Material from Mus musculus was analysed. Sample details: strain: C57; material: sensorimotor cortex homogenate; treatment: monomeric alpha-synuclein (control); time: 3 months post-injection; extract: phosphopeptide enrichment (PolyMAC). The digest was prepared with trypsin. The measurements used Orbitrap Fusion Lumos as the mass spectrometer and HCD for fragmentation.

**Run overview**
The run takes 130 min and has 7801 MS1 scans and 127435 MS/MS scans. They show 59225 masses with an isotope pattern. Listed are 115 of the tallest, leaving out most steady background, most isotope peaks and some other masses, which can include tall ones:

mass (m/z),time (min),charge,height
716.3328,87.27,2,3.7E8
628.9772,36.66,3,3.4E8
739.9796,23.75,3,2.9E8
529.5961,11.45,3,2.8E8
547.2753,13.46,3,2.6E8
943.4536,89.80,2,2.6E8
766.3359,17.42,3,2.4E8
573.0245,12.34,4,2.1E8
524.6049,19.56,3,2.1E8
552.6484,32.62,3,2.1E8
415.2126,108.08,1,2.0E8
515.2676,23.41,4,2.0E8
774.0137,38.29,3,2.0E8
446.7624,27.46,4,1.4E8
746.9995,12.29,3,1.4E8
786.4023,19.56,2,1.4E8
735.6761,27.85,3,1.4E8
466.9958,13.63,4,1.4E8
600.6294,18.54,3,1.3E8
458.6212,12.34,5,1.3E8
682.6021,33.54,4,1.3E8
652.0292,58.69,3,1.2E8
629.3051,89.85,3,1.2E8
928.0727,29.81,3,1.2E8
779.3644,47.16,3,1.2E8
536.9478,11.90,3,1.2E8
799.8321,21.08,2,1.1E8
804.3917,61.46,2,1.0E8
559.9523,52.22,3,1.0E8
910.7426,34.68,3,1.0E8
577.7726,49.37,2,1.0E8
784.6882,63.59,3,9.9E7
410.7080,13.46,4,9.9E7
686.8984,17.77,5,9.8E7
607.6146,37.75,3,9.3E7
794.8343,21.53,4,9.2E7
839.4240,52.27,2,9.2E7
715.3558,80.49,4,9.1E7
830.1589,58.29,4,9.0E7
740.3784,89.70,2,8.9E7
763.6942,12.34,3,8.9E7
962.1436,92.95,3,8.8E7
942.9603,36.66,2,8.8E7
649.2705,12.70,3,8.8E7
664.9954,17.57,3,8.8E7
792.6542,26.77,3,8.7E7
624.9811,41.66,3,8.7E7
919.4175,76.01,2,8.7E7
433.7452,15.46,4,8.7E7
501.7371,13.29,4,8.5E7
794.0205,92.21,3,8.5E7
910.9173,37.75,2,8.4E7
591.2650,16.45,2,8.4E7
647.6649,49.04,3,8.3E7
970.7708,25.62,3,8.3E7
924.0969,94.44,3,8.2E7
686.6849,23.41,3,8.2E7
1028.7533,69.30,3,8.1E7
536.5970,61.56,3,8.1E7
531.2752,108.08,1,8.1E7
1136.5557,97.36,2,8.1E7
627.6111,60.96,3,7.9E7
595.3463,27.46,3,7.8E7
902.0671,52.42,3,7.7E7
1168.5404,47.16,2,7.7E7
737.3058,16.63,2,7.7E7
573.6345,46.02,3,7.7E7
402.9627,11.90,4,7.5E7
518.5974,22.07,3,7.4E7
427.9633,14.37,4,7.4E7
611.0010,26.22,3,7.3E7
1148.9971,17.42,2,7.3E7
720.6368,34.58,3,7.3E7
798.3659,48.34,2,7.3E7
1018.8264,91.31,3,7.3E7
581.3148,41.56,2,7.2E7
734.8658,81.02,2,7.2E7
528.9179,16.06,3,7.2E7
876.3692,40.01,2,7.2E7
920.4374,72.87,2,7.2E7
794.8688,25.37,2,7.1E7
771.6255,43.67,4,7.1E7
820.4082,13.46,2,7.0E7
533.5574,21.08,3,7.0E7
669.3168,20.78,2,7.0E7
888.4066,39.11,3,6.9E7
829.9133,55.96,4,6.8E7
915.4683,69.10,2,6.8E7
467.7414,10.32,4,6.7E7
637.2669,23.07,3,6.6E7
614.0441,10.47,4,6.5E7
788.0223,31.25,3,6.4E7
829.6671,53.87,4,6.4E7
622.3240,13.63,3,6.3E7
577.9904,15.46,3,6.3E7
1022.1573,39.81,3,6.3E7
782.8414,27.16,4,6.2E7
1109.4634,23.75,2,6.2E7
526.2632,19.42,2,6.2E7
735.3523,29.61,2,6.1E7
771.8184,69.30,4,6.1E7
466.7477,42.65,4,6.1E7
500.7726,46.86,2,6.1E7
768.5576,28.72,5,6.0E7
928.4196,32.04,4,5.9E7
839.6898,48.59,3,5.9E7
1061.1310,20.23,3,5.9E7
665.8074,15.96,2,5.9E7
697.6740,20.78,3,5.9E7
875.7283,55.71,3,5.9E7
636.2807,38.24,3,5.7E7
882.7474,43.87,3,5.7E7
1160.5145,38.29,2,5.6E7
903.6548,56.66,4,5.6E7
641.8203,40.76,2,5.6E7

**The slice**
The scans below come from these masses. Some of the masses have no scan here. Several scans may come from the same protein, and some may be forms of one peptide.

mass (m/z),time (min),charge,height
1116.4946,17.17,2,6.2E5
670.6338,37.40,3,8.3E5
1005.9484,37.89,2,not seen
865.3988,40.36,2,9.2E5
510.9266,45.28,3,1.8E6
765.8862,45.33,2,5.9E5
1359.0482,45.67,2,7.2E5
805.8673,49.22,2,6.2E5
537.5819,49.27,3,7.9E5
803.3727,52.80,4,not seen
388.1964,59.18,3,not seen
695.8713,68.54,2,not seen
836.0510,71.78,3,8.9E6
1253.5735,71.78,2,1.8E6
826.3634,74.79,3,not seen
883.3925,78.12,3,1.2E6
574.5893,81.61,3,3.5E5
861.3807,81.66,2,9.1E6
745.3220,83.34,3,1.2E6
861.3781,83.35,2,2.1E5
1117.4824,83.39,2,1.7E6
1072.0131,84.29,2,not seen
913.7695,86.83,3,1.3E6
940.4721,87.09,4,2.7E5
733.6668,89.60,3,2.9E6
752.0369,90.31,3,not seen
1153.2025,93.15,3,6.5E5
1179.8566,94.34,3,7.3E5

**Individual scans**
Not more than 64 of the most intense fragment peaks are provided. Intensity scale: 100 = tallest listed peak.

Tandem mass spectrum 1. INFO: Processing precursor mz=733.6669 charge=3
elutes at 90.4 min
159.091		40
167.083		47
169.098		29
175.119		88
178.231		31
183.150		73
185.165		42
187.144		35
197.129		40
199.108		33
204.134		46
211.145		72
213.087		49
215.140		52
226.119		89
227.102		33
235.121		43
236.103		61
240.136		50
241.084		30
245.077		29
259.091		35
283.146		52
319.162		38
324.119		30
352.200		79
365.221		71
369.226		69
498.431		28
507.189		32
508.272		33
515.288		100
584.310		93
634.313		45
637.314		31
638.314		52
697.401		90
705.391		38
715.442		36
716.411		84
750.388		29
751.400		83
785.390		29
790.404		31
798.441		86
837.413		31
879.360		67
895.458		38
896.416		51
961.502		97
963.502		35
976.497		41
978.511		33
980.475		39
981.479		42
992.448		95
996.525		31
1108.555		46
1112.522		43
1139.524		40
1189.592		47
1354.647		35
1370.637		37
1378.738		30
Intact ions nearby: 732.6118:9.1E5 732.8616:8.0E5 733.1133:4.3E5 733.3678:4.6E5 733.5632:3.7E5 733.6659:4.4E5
Best candidate: DKPMYDEIFYTLS[Phospho]PVDGK via the M+1 peak [strong]
Fragment ions: 204.134: y2, 226.119: b2-H2O, 227.102: b2-NH3, 319.162: y3, 515.288: y5, 584.310: y6-H3PO4, 697.401: y7-H3PO4, 798.441: y8-H3PO4, 879.360: b7, 896.416: y8, 961.502: y9-H3PO4, 992.448: b8, 1108.555: y10-H3PO4, 1139.524: b9

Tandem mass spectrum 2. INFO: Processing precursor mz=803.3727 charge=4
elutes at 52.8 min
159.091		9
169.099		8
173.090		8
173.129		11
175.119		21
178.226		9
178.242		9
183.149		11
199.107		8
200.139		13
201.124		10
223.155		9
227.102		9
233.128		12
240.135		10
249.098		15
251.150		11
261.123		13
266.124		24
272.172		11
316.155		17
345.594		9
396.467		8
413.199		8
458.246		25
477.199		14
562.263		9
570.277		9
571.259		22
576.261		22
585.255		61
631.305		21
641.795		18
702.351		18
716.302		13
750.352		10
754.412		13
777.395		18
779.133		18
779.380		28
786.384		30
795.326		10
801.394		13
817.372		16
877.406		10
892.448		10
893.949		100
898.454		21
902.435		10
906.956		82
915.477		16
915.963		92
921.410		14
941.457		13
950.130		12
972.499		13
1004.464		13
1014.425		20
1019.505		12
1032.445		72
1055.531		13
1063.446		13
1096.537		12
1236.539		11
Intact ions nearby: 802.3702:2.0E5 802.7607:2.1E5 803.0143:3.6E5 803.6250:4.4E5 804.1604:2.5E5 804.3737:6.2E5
Best candidate: HQETYGSTQHLPYS[Phospho]EVVTSAPGTMTRPR [weak] / HQETYGSTQHLPYSEVVTS[Phospho]APGTMTRPR [very weak] / HQETYGSTQHLPYSEVVT[Phospho]SAPGTMTRPR [very weak]
The fragments leave the site open.
Fragment ions, taking the likeliest candidate: 175.119: y1, 249.098: b2-NH3, 266.124: b2, 272.172: y2, 458.246: y8^2, 585.255: b10^2, 641.795: b11^2, 716.302: b6, 801.394: y7-NH3, 817.372: b22^3, 898.454: y8-NH3, 915.477: y8, 915.963: y17-H3PO4^2, 972.499: y18-H3PO4^2, 1014.425: b9-H2O, 1032.445: b9, 1055.531: y10-H2O

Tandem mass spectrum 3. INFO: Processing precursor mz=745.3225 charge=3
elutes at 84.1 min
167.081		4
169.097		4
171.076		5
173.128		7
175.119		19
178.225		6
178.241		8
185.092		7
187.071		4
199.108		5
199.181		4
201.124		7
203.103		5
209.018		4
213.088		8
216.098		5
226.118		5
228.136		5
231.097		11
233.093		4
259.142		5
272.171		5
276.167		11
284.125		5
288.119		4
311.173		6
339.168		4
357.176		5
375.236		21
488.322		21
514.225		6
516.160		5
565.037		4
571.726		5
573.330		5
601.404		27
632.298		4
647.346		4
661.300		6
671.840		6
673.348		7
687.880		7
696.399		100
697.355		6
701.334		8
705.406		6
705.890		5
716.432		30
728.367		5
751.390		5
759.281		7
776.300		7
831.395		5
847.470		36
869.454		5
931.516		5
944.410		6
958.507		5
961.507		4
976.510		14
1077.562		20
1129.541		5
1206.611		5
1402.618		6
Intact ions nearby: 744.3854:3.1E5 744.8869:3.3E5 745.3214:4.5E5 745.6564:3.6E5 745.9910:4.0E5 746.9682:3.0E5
Best candidate: QSLNS[Phospho]PS[Phospho]PGETEMDLLVTR [strong]
Fragment ions: 175.119: y1, 216.098: b2, 259.142: y2-NH3, 276.167: y2, 284.125: internal PGE, 288.119: internal GET, 311.173: b3-H2O, 375.236: y3, 488.322: y4, 601.404: y5, 671.840: y12-H2O^2, 716.432: y6, 776.300: b7-H3PO4, 847.470: y7, 958.507: y8-H2O, 976.510: y8, 1077.562: y9, 1206.611: y10

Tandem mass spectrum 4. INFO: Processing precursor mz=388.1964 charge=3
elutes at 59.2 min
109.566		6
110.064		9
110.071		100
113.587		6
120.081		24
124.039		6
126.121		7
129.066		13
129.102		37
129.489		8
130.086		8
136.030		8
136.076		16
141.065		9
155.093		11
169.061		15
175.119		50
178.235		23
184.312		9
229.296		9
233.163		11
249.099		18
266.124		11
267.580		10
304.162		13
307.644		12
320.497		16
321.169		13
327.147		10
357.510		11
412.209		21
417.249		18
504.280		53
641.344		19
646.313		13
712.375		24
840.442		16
Best candidate: GQHQAHSLER [very strong]
Fragment ions: 110.071: imm. H, 169.061: b2-NH3, 175.119: y1, 266.124: internal QH, 304.162: y2, 321.169: y5^2, 412.209: y7-NH3^2, 417.249: y3, 504.280: y4, 641.344: y5, 712.375: y6, 840.442: y7

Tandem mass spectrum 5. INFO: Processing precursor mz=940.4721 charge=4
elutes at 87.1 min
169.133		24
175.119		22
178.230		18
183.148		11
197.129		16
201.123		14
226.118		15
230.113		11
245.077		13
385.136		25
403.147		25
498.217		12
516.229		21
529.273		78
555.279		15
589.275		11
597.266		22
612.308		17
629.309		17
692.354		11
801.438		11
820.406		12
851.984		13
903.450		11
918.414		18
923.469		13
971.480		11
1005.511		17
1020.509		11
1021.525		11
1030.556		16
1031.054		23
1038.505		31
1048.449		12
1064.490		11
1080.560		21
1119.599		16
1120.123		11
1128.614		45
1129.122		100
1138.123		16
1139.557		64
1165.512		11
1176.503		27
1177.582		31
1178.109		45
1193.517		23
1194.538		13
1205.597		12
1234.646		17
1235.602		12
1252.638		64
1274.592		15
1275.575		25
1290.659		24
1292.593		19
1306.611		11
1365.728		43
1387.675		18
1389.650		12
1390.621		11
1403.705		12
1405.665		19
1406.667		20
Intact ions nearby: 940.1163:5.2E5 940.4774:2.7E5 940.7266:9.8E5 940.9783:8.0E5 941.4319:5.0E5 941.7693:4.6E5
Best candidate: QHLGQQGADEEVIPVTQETVVLPIPVRDT[Phospho]PQER [strong]
Fragment ions: 175.119: y1, 529.273: y4, 555.279: internal PVTQE, 589.275: y9^2, 597.266: b11^2, 612.308: y5-H3PO4, 692.354: b6, 820.406: b8, 918.414: b9-NH3, 971.480: b18-H2O^2, 1020.509: y17-NH3^2, 1030.556: y18-H3PO4^2, 1031.054: y18-H3PO4^2 M+1, 1064.490: b10, 1128.614: y20-H3PO4^2, 1129.122: y20-H3PO4^2 M+1, 1176.503: b11-NH3, 1177.582: b22-H2O^2, 1178.109: b22-NH3^2, 1193.517: b11, 1274.592: b12-H2O, 1275.575: b12-NH3, 1292.593: b12, 1387.675: y11, 1403.705: y24-H2O^2, 1405.665: b13, 1406.667: b13 M+1

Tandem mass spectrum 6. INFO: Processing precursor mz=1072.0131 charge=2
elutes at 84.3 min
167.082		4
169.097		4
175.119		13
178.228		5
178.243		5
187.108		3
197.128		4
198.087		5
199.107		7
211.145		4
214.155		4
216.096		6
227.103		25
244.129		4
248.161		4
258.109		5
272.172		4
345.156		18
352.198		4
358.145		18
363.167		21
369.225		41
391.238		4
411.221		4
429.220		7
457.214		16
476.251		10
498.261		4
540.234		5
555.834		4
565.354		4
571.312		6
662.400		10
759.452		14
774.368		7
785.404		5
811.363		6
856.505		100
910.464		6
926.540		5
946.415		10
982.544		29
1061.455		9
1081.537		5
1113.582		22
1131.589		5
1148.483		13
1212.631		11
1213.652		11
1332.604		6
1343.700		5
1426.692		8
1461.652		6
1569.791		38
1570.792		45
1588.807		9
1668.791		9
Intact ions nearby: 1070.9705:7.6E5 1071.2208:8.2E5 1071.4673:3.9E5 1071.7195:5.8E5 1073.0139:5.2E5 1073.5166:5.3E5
Best candidate: FSQLPEMVMGS[Phospho]PPPPVPPR [very strong]
Fragment ions: 175.119: y1, 197.128: internal PV, 198.087: internal SQ-H2O, 199.107: internal PE-CO, 211.145: internal LP, 216.096: internal SQ, 227.103: internal PE, 272.172: y2, 345.156: b3-H2O, 352.198: y3-NH3, 358.145: internal PEM, 363.167: b3, 369.225: y3, 457.214: internal PEMV, 476.251: b4, 662.400: y6, 759.452: y7, 785.404: y15-H3PO4^2, 856.505: y8, 982.544: y10-H3PO4, 1113.582: y11-H3PO4, 1343.700: y13-H3PO4, 1569.791: y15-H3PO4, 1570.792: y15-H3PO4 M+1

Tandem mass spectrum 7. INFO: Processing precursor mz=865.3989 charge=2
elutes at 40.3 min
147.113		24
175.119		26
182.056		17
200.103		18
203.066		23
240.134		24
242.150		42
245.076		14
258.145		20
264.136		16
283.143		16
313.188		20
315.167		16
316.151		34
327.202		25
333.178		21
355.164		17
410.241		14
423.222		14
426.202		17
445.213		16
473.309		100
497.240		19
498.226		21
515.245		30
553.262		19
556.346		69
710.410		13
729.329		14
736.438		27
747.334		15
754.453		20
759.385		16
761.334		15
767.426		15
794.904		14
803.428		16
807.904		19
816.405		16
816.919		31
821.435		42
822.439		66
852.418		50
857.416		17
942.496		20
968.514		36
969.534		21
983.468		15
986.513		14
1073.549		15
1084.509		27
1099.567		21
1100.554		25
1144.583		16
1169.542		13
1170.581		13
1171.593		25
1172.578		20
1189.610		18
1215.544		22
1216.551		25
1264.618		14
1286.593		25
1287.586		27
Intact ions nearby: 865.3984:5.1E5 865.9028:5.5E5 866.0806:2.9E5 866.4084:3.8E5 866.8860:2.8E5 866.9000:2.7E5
Best candidate: SDLQAMTMPTT[Phospho]PTKK [strong]
Fragment ions: 147.113: y1, 203.066: b2, 313.188: internal LQA, 316.151: b3, 327.202: internal PTK, 426.202: b4-H2O, 473.309: y4, 497.240: b5-H2O, 498.226: b5-NH3, 515.245: b5, 556.346: y5-H3PO4, 729.329: b7-H2O, 747.334: b7, 754.453: y7-H3PO4, 816.405: precursor-H3PO4^2, 852.418: y7, 983.468: y8, 1084.509: y9, 1215.544: y10, 1216.551: y10 M+1, 1286.593: y11, 1287.586: y11 M+1

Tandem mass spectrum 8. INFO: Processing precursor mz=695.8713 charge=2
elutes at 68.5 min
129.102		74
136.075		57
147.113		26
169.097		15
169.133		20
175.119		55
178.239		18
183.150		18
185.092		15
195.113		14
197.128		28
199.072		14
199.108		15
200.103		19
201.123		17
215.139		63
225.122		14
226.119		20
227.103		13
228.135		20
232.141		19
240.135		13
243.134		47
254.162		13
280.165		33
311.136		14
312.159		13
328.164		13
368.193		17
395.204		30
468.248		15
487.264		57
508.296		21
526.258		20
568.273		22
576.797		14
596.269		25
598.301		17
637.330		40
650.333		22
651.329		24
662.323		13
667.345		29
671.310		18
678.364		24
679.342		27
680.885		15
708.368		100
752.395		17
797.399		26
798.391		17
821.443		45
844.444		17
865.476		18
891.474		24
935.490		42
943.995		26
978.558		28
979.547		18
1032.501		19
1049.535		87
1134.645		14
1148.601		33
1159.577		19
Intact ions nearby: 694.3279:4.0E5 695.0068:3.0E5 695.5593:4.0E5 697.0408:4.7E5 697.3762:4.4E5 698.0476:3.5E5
Best candidate: ELVNNLAEIYGR [very strong]
Fragment ions: 136.075: imm. Y, 175.119: y1, 215.139: a2, 225.122: b2-H2O, 228.135: internal NL, 232.141: y2, 243.134: b2, 328.164: internal VNN, 395.204: y3, 468.248: y8^2, 508.296: y4, 637.330: y5, 708.368: y6, 821.443: y7, 935.490: y8, 1032.501: y9-NH3, 1049.535: y9, 1148.601: y10, 1159.577: b10

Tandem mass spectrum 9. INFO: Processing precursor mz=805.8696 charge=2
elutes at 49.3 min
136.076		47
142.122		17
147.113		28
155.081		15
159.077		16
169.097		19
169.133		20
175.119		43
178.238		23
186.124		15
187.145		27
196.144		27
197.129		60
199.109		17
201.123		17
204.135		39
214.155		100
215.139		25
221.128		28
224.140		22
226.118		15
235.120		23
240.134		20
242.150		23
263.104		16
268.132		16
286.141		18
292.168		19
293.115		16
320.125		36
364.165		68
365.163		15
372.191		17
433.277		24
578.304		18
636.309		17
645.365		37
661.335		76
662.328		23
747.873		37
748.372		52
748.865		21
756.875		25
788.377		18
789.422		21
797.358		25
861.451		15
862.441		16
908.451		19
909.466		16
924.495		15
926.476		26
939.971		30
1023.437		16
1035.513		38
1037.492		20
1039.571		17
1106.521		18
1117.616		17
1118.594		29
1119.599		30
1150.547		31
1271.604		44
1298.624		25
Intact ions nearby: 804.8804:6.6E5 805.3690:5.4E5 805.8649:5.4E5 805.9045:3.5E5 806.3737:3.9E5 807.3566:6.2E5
Best candidate: QIFGDYKT[Phospho]TIC[Carbamidomethyl]GK [strong] / QIFGDYKTT[Phospho]IC[Carbamidomethyl]GK [very weak]
The fragments leave the site open.
Fragment ions, taking the likeliest candidate: 136.076: imm. Y, 147.113: y1, 186.124: y2-H2O, 204.135: y2, 214.155: a2, 224.140: b2-H2O, 242.150: b2, 320.125: internal FGD, 364.165: y3, 372.191: b3-NH3, 636.309: y11-H3PO4^2, 661.335: y6-H3PO4, 756.875: precursor-H3PO4^2, 789.422: y7-H3PO4, 797.358: precursor-NH3^2, 1271.604: y11-H3PO4

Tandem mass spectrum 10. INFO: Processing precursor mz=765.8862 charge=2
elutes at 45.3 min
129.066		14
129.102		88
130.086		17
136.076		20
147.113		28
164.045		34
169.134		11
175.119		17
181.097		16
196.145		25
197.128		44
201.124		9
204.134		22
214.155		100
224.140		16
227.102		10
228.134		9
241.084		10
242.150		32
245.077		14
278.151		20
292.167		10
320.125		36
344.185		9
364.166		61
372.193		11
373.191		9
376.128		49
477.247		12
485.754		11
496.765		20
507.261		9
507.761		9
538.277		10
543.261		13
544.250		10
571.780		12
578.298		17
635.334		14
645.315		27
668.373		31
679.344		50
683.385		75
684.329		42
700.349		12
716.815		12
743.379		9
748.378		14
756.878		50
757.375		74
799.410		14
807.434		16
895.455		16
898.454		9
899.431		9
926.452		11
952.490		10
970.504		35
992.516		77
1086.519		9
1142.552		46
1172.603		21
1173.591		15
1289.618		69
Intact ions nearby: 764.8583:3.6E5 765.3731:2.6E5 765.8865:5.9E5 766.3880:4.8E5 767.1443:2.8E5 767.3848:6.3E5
Relative to scan 9, this peptide measures about 79.97 Da lighter. Shared peaks include that scan's b2, y1, y2 and y3.
Best candidate: QIFGDYKTTIC[Carbamidomethyl]GK [very strong]
Fragment ions: 129.102: y1-H2O, 130.086: y1-NH3, 136.076: imm. Y, 147.113: y1, 204.134: y2, 214.155: a2, 224.140: b2-H2O, 242.150: b2, 292.167: internal YK, 320.125: internal FGD, 364.166: y3, 372.193: b3-NH3, 477.247: y4, 485.754: y8^2, 543.261: y9^2, 571.780: y10^2, 578.298: y5, 645.315: y11^2, 679.344: y6, 684.329: b12-NH3^2, 756.878: precursor-H2O^2, 757.375: precursor-NH3^2, 807.434: y7, 952.490: y8-H2O, 970.504: y8, 1142.552: y10, 1289.618: y11

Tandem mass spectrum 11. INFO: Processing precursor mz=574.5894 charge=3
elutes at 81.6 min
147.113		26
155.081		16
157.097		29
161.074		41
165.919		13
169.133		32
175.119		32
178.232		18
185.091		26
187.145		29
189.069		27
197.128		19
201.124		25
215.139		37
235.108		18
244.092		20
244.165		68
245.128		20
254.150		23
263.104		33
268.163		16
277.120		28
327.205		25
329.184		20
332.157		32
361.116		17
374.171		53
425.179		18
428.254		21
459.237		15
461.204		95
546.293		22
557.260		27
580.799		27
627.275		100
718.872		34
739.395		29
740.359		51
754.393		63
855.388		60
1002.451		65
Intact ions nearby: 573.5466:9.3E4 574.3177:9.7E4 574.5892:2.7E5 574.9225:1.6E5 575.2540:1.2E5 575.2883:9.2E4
Best candidate: GMYDGPVFDLTTT[Phospho]PK [very strong]
Fragment ions: 147.113: y1, 161.074: a2, 189.069: b2, 244.165: y2, 254.150: internal GPV, 327.205: y3-H3PO4, 425.179: y3, 428.254: y4-H3PO4, 627.275: y5, 740.359: y6, 855.388: y7, 1002.451: y8

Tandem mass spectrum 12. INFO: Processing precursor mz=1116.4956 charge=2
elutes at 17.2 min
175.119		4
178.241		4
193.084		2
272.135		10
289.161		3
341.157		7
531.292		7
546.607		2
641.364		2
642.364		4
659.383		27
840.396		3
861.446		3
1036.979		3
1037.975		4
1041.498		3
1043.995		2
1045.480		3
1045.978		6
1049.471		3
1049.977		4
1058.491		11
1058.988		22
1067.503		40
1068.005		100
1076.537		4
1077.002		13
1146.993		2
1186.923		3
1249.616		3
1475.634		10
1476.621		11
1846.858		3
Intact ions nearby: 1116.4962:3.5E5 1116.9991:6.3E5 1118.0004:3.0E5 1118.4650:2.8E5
Best candidate: RDS[Phospho]SESQLASTESDKPTTGR [weak] / RDSSES[Phospho]QLASTESDKPTTGR [very weak] / RDSS[Phospho]ESQLASTESDKPTTGR [very weak]
The fragments leave the site open.
Fragment ions, taking the likeliest candidate: 175.119: y1, 272.135: b2, 341.157: b3-H3PO4, 531.292: y5, 641.364: y6-H2O, 642.364: y6-NH3, 659.383: y6, 861.446: y8, 1067.503: precursor-H3PO4^2, 1068.005: precursor-H3PO4^2 M+1, 1249.616: y12, 1475.634: b14-H3PO4

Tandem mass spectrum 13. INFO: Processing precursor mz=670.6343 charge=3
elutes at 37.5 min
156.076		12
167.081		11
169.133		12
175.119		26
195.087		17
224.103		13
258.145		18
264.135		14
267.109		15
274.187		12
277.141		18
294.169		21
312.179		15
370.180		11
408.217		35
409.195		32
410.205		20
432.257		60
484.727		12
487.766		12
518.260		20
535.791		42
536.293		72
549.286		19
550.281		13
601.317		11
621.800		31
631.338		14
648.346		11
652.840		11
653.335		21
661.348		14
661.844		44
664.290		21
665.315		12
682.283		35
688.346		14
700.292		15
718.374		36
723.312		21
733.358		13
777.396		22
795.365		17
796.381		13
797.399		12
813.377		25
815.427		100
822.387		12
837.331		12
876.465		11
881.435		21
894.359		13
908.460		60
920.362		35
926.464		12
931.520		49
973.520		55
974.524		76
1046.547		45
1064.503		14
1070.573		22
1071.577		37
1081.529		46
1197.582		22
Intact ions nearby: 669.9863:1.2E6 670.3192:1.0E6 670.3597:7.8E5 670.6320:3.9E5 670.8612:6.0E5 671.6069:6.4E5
Best candidate: GHSETSTLSS[Phospho]QPSIDEVR [weak] / GHSETSTLS[Phospho]SQPSIDEVR [weak]
The fragments leave the site open.
Fragment ions, taking the likeliest candidate: 175.119: y1, 195.087: b2, 274.187: y2, 408.217: y7^2, 518.260: y4, 550.281: y10-H3PO4^2, 631.338: y5, 682.283: b7-H2O, 700.292: b7, 718.374: y6, 795.365: b8-H2O, 813.377: b8, 815.427: y7, 926.464: y8-NH3

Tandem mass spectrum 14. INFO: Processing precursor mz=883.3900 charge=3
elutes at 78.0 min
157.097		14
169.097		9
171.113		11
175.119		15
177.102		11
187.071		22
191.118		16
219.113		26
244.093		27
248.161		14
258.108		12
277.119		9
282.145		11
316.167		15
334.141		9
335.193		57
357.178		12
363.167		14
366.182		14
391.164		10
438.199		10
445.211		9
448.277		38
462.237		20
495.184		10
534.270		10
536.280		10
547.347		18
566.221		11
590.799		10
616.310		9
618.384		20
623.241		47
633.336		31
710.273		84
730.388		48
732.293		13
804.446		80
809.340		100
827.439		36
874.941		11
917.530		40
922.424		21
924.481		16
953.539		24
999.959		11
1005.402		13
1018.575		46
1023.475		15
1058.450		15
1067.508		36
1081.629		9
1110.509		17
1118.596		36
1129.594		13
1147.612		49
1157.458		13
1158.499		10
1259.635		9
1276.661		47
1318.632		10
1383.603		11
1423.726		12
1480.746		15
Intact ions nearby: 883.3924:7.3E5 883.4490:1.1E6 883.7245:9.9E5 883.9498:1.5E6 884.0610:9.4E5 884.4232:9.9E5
Best candidate: AFFPAPPSSS[Phospho]PVSGESTIVSGAC[Carbamidomethyl]C[Carbamidomethyl]R [weak] / AFFPAPPSS[Phospho]SPVSGESTIVSGAC[Carbamidomethyl]C[Carbamidomethyl]R [very weak] / AFFPAPPS[Phospho]SSPVSGESTIVSGAC[Carbamidomethyl]C[Carbamidomethyl]R [very weak] / AFFPAPPSSSPVS[Phospho]GESTIVSGAC[Carbamidomethyl]C[Carbamidomethyl]R [very weak]
The fragments leave the site open.
Fragment ions, taking the likeliest candidate: 175.119: y1, 191.118: a2, 219.113: b2, 282.145: internal PPS, 316.167: internal FPA, 366.182: b3, 495.184: y3, 534.270: b5, 566.221: y4, 623.241: y5, 710.273: y6, 809.340: y7, 922.424: y8, 1023.475: y9, 1110.509: y10, 1383.603: y13
Probable co-eluting peptide: VGEGFEETLGEAVISTK (2+, m/z 883.45): 157.097: b2, 248.161: y2, 335.193: y3, 448.277: y4, 547.347: y5, 618.384: y6, 804.446: y8, 917.530: y9, 1018.575: y10, 1276.661: y12

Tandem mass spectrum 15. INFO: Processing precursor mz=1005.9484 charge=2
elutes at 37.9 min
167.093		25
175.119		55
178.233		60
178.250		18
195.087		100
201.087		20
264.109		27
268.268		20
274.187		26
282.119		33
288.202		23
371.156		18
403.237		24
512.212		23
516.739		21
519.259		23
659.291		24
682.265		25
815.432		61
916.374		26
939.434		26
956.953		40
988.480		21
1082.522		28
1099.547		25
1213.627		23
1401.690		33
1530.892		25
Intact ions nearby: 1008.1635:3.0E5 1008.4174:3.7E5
Best candidate: GHSETSTLS[Phospho]SQPSIDEVR via the M+1 peak [weak] / GHSETSTLSS[Phospho]QPSIDEVR via the M+1 peak [weak] / GHSETS[Phospho]TLSSQPSIDEVR via the M+1 peak [very weak] / GHSETST[Phospho]LSSQPSIDEVR via the M+1 peak [very weak]
The fragments leave the site open.
Fragment ions, taking the likeliest candidate: 167.093: a2, 175.119: y1, 195.087: b2, 264.109: b3-H2O, 274.187: y2, 282.119: b3, 512.212: b5, 815.432: y7, 1099.547: y10-H3PO4

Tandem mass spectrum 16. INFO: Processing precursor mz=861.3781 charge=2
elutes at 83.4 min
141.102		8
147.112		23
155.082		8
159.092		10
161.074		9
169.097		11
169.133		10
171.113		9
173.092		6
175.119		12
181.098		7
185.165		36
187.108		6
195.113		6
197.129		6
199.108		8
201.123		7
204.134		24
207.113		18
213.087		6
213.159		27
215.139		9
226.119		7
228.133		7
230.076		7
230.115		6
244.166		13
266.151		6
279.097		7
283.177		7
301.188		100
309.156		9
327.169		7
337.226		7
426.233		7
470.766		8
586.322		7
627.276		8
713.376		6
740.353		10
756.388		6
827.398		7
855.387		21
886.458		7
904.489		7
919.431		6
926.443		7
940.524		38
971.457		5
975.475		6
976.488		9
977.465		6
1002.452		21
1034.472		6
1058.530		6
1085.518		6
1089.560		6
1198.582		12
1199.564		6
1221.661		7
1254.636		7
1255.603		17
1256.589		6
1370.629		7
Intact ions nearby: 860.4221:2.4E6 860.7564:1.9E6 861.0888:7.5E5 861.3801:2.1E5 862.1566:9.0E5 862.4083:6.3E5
The same neutral mass as scan 11, in a different charge state, but 2 min later. The peaks in common include that scan's y1, y2, y5, y6, y7 and y8.
Best candidate: GMYDGPVFDLTTT[Phospho]PK [moderate] / GMYDGPVFDLT[Phospho]TTPK [very weak] / GMYDGPVFDLTT[Phospho]TPK [very weak]
The fragments leave the site open.
Fragment ions, taking the likeliest candidate: 147.112: y1, 161.074: a2, 244.166: y2, 627.276: y5, 740.353: y6, 855.387: y7, 904.489: y8-H3PO4, 1002.452: y8, 1198.582: y10, 1255.603: y11, 1370.629: y12

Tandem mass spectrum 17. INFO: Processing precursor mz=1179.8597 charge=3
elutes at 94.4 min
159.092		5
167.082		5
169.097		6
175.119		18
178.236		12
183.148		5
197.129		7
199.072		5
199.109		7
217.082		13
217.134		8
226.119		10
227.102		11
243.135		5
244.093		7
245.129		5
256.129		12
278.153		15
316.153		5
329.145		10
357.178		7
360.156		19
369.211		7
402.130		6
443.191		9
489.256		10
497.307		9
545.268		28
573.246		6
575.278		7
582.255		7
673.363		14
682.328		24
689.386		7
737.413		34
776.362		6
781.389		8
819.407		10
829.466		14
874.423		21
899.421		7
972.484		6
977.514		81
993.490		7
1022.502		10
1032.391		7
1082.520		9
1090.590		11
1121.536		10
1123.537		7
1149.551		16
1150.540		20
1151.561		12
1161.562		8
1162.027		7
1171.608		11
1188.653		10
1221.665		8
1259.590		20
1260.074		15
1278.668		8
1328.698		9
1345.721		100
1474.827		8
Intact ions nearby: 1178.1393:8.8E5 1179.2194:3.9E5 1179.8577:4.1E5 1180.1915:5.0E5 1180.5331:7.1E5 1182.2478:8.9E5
Best candidate: AAADPFDT[Phospho]S[Phospho]S[Phospho]GS[Phospho]VQLIAIKPSALPVVHPASDR [moderate]
Fragment ions: 169.097: internal PA, 175.119: y1, 197.129: internal PV, 217.134: internal PF-CO, 245.129: internal PF, 256.129: internal PSA, 329.145: b4, 360.156: y3-NH3, 369.211: internal PSAL, 489.256: y9^2, 545.268: y5, 673.363: y13^2, 682.328: y6, 737.413: y14^2, 781.389: y7, 829.466: y16^2, 977.514: y9, 1090.590: y10, 1328.698: y13-NH3, 1345.721: y13

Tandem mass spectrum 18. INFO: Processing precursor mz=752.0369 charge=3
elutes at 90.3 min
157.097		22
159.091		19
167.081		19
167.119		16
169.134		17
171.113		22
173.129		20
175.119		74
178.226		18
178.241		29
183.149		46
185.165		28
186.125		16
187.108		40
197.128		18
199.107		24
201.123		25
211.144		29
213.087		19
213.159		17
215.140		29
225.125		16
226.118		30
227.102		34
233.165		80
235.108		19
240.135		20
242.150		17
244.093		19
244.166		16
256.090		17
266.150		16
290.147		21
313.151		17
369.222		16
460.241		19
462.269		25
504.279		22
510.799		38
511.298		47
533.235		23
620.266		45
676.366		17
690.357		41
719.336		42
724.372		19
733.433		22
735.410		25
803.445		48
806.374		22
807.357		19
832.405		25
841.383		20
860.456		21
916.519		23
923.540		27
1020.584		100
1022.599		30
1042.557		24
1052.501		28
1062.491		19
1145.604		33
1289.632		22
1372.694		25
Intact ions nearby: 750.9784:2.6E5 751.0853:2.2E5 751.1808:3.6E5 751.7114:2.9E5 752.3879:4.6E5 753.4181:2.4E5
Best candidate: GVNWAAFHPTMPLIVSGADDR [strong]
Fragment ions: 157.097: b2, 159.091: imm. W, 175.119: y1, 290.147: y2, 533.235: y5, 620.266: y6, 719.336: y7, 1042.557: y10

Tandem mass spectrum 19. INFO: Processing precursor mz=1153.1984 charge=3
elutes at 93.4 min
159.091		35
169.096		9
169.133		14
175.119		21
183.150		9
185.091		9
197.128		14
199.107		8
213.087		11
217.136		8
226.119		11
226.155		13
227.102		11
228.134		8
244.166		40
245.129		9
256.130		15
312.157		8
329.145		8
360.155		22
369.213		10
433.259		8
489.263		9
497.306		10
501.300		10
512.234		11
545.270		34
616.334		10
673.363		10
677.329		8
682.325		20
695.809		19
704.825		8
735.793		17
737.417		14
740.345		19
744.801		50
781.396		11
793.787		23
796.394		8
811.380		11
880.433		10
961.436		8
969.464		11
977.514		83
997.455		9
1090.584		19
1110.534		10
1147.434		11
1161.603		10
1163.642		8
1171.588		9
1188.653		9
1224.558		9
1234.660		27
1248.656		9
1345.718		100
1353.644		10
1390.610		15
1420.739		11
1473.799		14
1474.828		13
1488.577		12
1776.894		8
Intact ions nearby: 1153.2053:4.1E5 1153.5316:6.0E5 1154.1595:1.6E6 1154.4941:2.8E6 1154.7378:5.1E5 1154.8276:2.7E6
Best candidate: AAADPFDTS[Phospho]S[Phospho]GS[Phospho]VQLIAIKPSALPVVHPASDR [very weak] / AAADPFDT[Phospho]S[Phospho]SGS[Phospho]VQLIAIKPSALPVVHPASDR [very weak] / AAADPFDT[Phospho]S[Phospho]S[Phospho]GSVQLIAIKPSALPVVHPASDR [very weak] / AAADPFDT[Phospho]SS[Phospho]GS[Phospho]VQLIAIKPSALPVVHPASDR [very weak]
The fragments leave the site open.
Fragment ions, taking the likeliest candidate: 175.119: y1, 256.130: internal PSA, 329.145: b4, 360.155: y3-NH3, 369.213: internal PSAL, 489.263: y9^2, 545.270: y5, 616.334: y12-NH3^2, 673.363: y13^2, 682.325: y6, 737.417: y14^2, 781.396: y7, 977.514: y9, 1090.584: y10, 1248.656: y12, 1345.718: y13, 1473.799: y14

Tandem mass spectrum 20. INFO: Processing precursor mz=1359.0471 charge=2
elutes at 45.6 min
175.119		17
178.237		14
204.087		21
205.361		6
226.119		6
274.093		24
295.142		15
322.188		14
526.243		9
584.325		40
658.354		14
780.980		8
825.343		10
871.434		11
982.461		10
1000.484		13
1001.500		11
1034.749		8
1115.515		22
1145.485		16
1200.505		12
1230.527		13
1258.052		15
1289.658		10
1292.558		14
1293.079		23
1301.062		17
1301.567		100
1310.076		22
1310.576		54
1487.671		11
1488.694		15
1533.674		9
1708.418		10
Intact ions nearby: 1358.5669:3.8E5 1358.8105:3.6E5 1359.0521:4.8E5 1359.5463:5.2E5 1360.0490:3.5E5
Best candidate: S[Phospho]PQGSSESTSSDKEDDEATDYVFR [very weak] / SPQGSSESTSS[Phospho]DKEDDEATDYVFR [very weak] / SPQGSSESTS[Phospho]SDKEDDEATDYVFR [very weak] / SPQGSS[Phospho]ESTSSDKEDDEATDYVFR [very weak]
The fragments leave the site open.
Fragment ions, taking the likeliest candidate: 175.119: y1, 295.142: b3-H3PO4, 322.188: y2, 584.325: y4, 871.434: y7, 982.461: y8-H2O, 1000.484: y8, 1115.515: y9, 1230.527: y10, 1310.076: precursor-H3PO4^2, 1310.576: precursor-H3PO4^2 M+1, 1487.671: y12

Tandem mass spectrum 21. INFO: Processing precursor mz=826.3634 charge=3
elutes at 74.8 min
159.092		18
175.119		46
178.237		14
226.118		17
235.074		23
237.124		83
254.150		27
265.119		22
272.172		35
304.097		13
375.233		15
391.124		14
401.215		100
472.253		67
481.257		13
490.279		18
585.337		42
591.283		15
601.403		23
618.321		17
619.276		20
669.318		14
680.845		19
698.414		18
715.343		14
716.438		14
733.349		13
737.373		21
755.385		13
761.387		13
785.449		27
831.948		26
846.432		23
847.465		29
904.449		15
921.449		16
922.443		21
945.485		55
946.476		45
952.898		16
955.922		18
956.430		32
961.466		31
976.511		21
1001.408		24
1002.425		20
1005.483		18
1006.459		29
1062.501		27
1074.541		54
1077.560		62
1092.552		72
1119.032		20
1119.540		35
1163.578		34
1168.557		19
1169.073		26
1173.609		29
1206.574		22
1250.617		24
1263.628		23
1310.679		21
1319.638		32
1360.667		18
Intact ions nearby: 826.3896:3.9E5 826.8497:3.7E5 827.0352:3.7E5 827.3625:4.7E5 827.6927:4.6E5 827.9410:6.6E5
Compared with scan 3, this peptide measures about 243.12 Da heavier. The peaks in common include that scan's y1, y3, y5, y6, y7, y8 and y9.
Best candidate: SRQSLNS[Phospho]PS[Phospho]PGETEMDLLVTR [weak] / S[Phospho]RQSLNSPS[Phospho]PGETEMDLLVTR [very weak] / SRQS[Phospho]LNSPS[Phospho]PGETEMDLLVTR [very weak]
The fragments leave the site open.
Fragment ions, taking the likeliest candidate: 175.119: y1, 375.233: y3, 601.403: y5, 680.845: y12^2, 698.414: y6-H2O, 715.343: y13-H3PO4^2, 716.438: y6, 755.385: b7-H3PO4, 847.465: y7, 976.511: y8, 1001.408: y17-NH3^2, 1077.560: y9, 1263.628: y11, 1360.667: y12

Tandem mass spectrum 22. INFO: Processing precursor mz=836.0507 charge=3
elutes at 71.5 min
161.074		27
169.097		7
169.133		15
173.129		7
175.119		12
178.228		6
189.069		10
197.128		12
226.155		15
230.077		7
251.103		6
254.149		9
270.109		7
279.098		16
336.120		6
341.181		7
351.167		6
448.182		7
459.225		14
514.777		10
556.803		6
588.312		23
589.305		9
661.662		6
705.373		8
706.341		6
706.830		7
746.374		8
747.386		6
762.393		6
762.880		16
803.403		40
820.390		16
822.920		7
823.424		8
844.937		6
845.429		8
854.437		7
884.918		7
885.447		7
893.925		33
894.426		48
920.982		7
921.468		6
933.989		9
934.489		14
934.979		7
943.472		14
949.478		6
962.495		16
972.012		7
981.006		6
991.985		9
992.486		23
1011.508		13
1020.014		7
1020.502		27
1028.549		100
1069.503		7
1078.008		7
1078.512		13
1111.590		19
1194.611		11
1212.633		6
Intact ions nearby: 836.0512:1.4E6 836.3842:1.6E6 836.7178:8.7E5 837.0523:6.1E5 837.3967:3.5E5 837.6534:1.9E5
Best candidate: GMYDGPVFDLTTT[Phospho]PKGGTPAGSTR [strong]
Fragment ions: 161.074: a2, 169.097: internal PA, 169.133: internal PV-CO, 175.119: y1, 189.069: b2, 197.128: internal PV, 226.155: internal PK, 251.103: internal YD-CO, 254.149: internal GPV, 270.109: internal DGP, 279.098: internal YD, 336.120: internal YDG, 459.225: internal PVFD, 514.777: y11^2, 588.312: y6, 706.341: y14^2, 746.374: y8, 762.880: y15^2, 803.403: y9, 820.390: y16^2, 844.937: y17-H3PO4^2, 884.918: y17-H2O^2, 893.925: y17^2, 894.426: y17^2 M+1, 943.472: y18^2, 991.985: y19^2, 1020.502: y20^2, 1028.549: y11, 1069.503: y21-NH3^2, 1078.008: y21^2, 1078.512: y21^2 M+1, 1111.590: y12-H3PO4, 1212.633: y13-H3PO4

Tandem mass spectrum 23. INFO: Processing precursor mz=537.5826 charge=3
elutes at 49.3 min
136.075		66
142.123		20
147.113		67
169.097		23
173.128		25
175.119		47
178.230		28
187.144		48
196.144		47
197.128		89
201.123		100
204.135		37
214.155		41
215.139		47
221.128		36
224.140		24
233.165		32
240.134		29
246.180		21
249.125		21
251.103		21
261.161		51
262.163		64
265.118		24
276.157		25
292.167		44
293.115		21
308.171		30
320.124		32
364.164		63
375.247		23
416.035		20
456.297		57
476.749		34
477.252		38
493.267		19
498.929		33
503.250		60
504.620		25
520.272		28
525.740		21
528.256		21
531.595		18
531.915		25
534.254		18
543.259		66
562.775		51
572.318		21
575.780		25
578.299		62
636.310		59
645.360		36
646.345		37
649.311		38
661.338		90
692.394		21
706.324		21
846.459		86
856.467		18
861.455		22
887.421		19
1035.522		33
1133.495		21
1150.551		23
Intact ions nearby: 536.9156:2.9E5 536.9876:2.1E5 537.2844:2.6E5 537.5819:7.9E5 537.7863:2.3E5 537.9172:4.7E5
Same neutral mass as scan 9, in a different charge state and at about the same time. The peaks in common include scan 9's y1, y2 and y3.
Best candidate: QIFGDYKT[Phospho]TIC[Carbamidomethyl]GK [strong] / QIFGDYKTT[Phospho]IC[Carbamidomethyl]GK [very weak]
The fragments leave the site open.
Fragment ions, taking the likeliest candidate: 136.075: imm. Y, 147.113: y1, 204.135: y2, 214.155: a2, 224.140: b2-H2O, 320.124: internal FGD, 364.164: y3, 476.749: y8-H3PO4^2, 477.252: y4, 525.740: y8^2, 531.915: precursor-NH3^3, 543.259: b5-H2O, 562.775: y10-H3PO4^2, 578.299: y5, 636.310: y11-H3PO4^2, 661.338: y6-H3PO4, 706.324: b6-H2O, 887.421: y7

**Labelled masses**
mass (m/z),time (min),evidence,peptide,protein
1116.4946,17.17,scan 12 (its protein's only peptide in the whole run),RDS[Phospho]SESQLASTESDKPTTGR (site uncertain),Ark2n (rests on one peptide)
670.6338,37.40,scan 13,GHSETSTLSS[Phospho]QPSIDEVR (site uncertain),RIKEN cDNA D430041D05 gene (A0A2R8VKG2)
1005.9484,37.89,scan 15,GHSETSTLS[Phospho]SQPSIDEVR via the M+1 peak (site uncertain),RIKEN cDNA D430041D05 gene (A0A2R8VKG2)
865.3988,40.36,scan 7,SDLQAMTMPTT[Phospho]PTKK,Maged2
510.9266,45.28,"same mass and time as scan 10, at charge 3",QIFGDYKTTIC[Carbamidomethyl]GK,Plp1
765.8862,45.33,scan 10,QIFGDYKTTIC[Carbamidomethyl]GK,Plp1
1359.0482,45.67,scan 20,S[Phospho]PQGSSESTSSDKEDDEATDYVFR (only a guess),"Sgsm1, if the peptide is right"
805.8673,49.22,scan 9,QIFGDYKT[Phospho]TIC[Carbamidomethyl]GK (site uncertain),Plp1
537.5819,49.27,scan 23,QIFGDYKT[Phospho]TIC[Carbamidomethyl]GK (site uncertain),Plp1
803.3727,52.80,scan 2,HQETYGSTQHLPYS[Phospho]EVVTSAPGTMTRPR (site uncertain),RIKEN cDNA D430041D05 gene (A0A2R8VKG2)
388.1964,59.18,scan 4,GQHQAHSLER,Plp1
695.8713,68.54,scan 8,ELVNNLAEIYGR,Ehd3
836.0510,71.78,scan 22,GMYDGPVFDLTTT[Phospho]PKGGTPAGSTR,Dpysl3
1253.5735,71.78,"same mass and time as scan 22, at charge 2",GMYDGPVFDLTTT[Phospho]PKGGTPAGSTR,Dpysl3
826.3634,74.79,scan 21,SRQSLNS[Phospho]PS[Phospho]PGETEMDLLVTR (site uncertain),RIKEN cDNA D430041D05 gene (A0A2R8VKG2)
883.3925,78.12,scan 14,AFFPAPPSSS[Phospho]PVSGESTIVSGAC[Carbamidomethyl]C[Carbamidomethyl]R (site uncertain),Plppr2
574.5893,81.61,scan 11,GMYDGPVFDLTTT[Phospho]PK,Dpysl3
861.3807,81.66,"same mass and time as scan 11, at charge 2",GMYDGPVFDLTTT[Phospho]PK,Dpysl3
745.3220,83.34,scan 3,QSLNS[Phospho]PS[Phospho]PGETEMDLLVTR,RIKEN cDNA D430041D05 gene (A0A2R8VKG2)
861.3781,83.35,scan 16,GMYDGPVFDLTTT[Phospho]PK (site uncertain),Dpysl3
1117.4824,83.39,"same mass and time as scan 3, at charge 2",QSLNS[Phospho]PS[Phospho]PGETEMDLLVTR,RIKEN cDNA D430041D05 gene (A0A2R8VKG2)
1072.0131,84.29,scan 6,FSQLPEMVMGS[Phospho]PPPPVPPR,RIKEN cDNA D430041D05 gene (A0A2R8VKG2)
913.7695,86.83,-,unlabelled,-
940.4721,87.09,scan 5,QHLGQQGADEEVIPVTQETVVLPIPVRDT[Phospho]PQER,RIKEN cDNA D430041D05 gene (A0A2R8VKG2)
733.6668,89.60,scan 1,DKPMYDEIFYTLS[Phospho]PVDGK via the M+1 peak,Ehd3
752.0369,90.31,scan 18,GVNWAAFHPTMPLIVSGADDR,-
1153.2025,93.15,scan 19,AAADPFDTS[Phospho]S[Phospho]GS[Phospho]VQLIAIKPSALPVVHPASDR (site uncertain),RIKEN cDNA D430041D05 gene (A0A2R8VKG2)
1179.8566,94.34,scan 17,AAADPFDT[Phospho]S[Phospho]S[Phospho]GS[Phospho]VQLIAIKPSALPVVHPASDR (uncertain),"RIKEN cDNA D430041D05 gene (A0A2R8VKG2), if the peptide is right"

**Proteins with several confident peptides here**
- Scans 1 and 8: 2 peptides of EH domain-containing protein 3 (Ehd3, Q9QXY6). These scans cover residues 330-341 and 444-461 of its 535 residues.
- Scans 2, 3, 5, 6, 13, 15, 19 and 21: 7 peptides of RIKEN cDNA D430041D05 gene (D430041D05Rik, A0A2R8VKG2). These scans cover residues 1486-1518, 1599-1630, 1723-1743, 1784-1801, 1825-1852 and 1877-1895 of its 2099 residues. Scan 17 may belong here too.
- Scans 4, 9, 10 and 23: 2 peptides of Myelin proteolipid protein (Plp1, P60202). These scans cover residues 99-111 and 128-137 of its 277 residues.
- Scans 11, 16 and 22: 2 peptides of Dihydropyrimidinase-related protein 3 (Dpysl3, Q62188). These scans cover residues 497-520 of its 570 residues.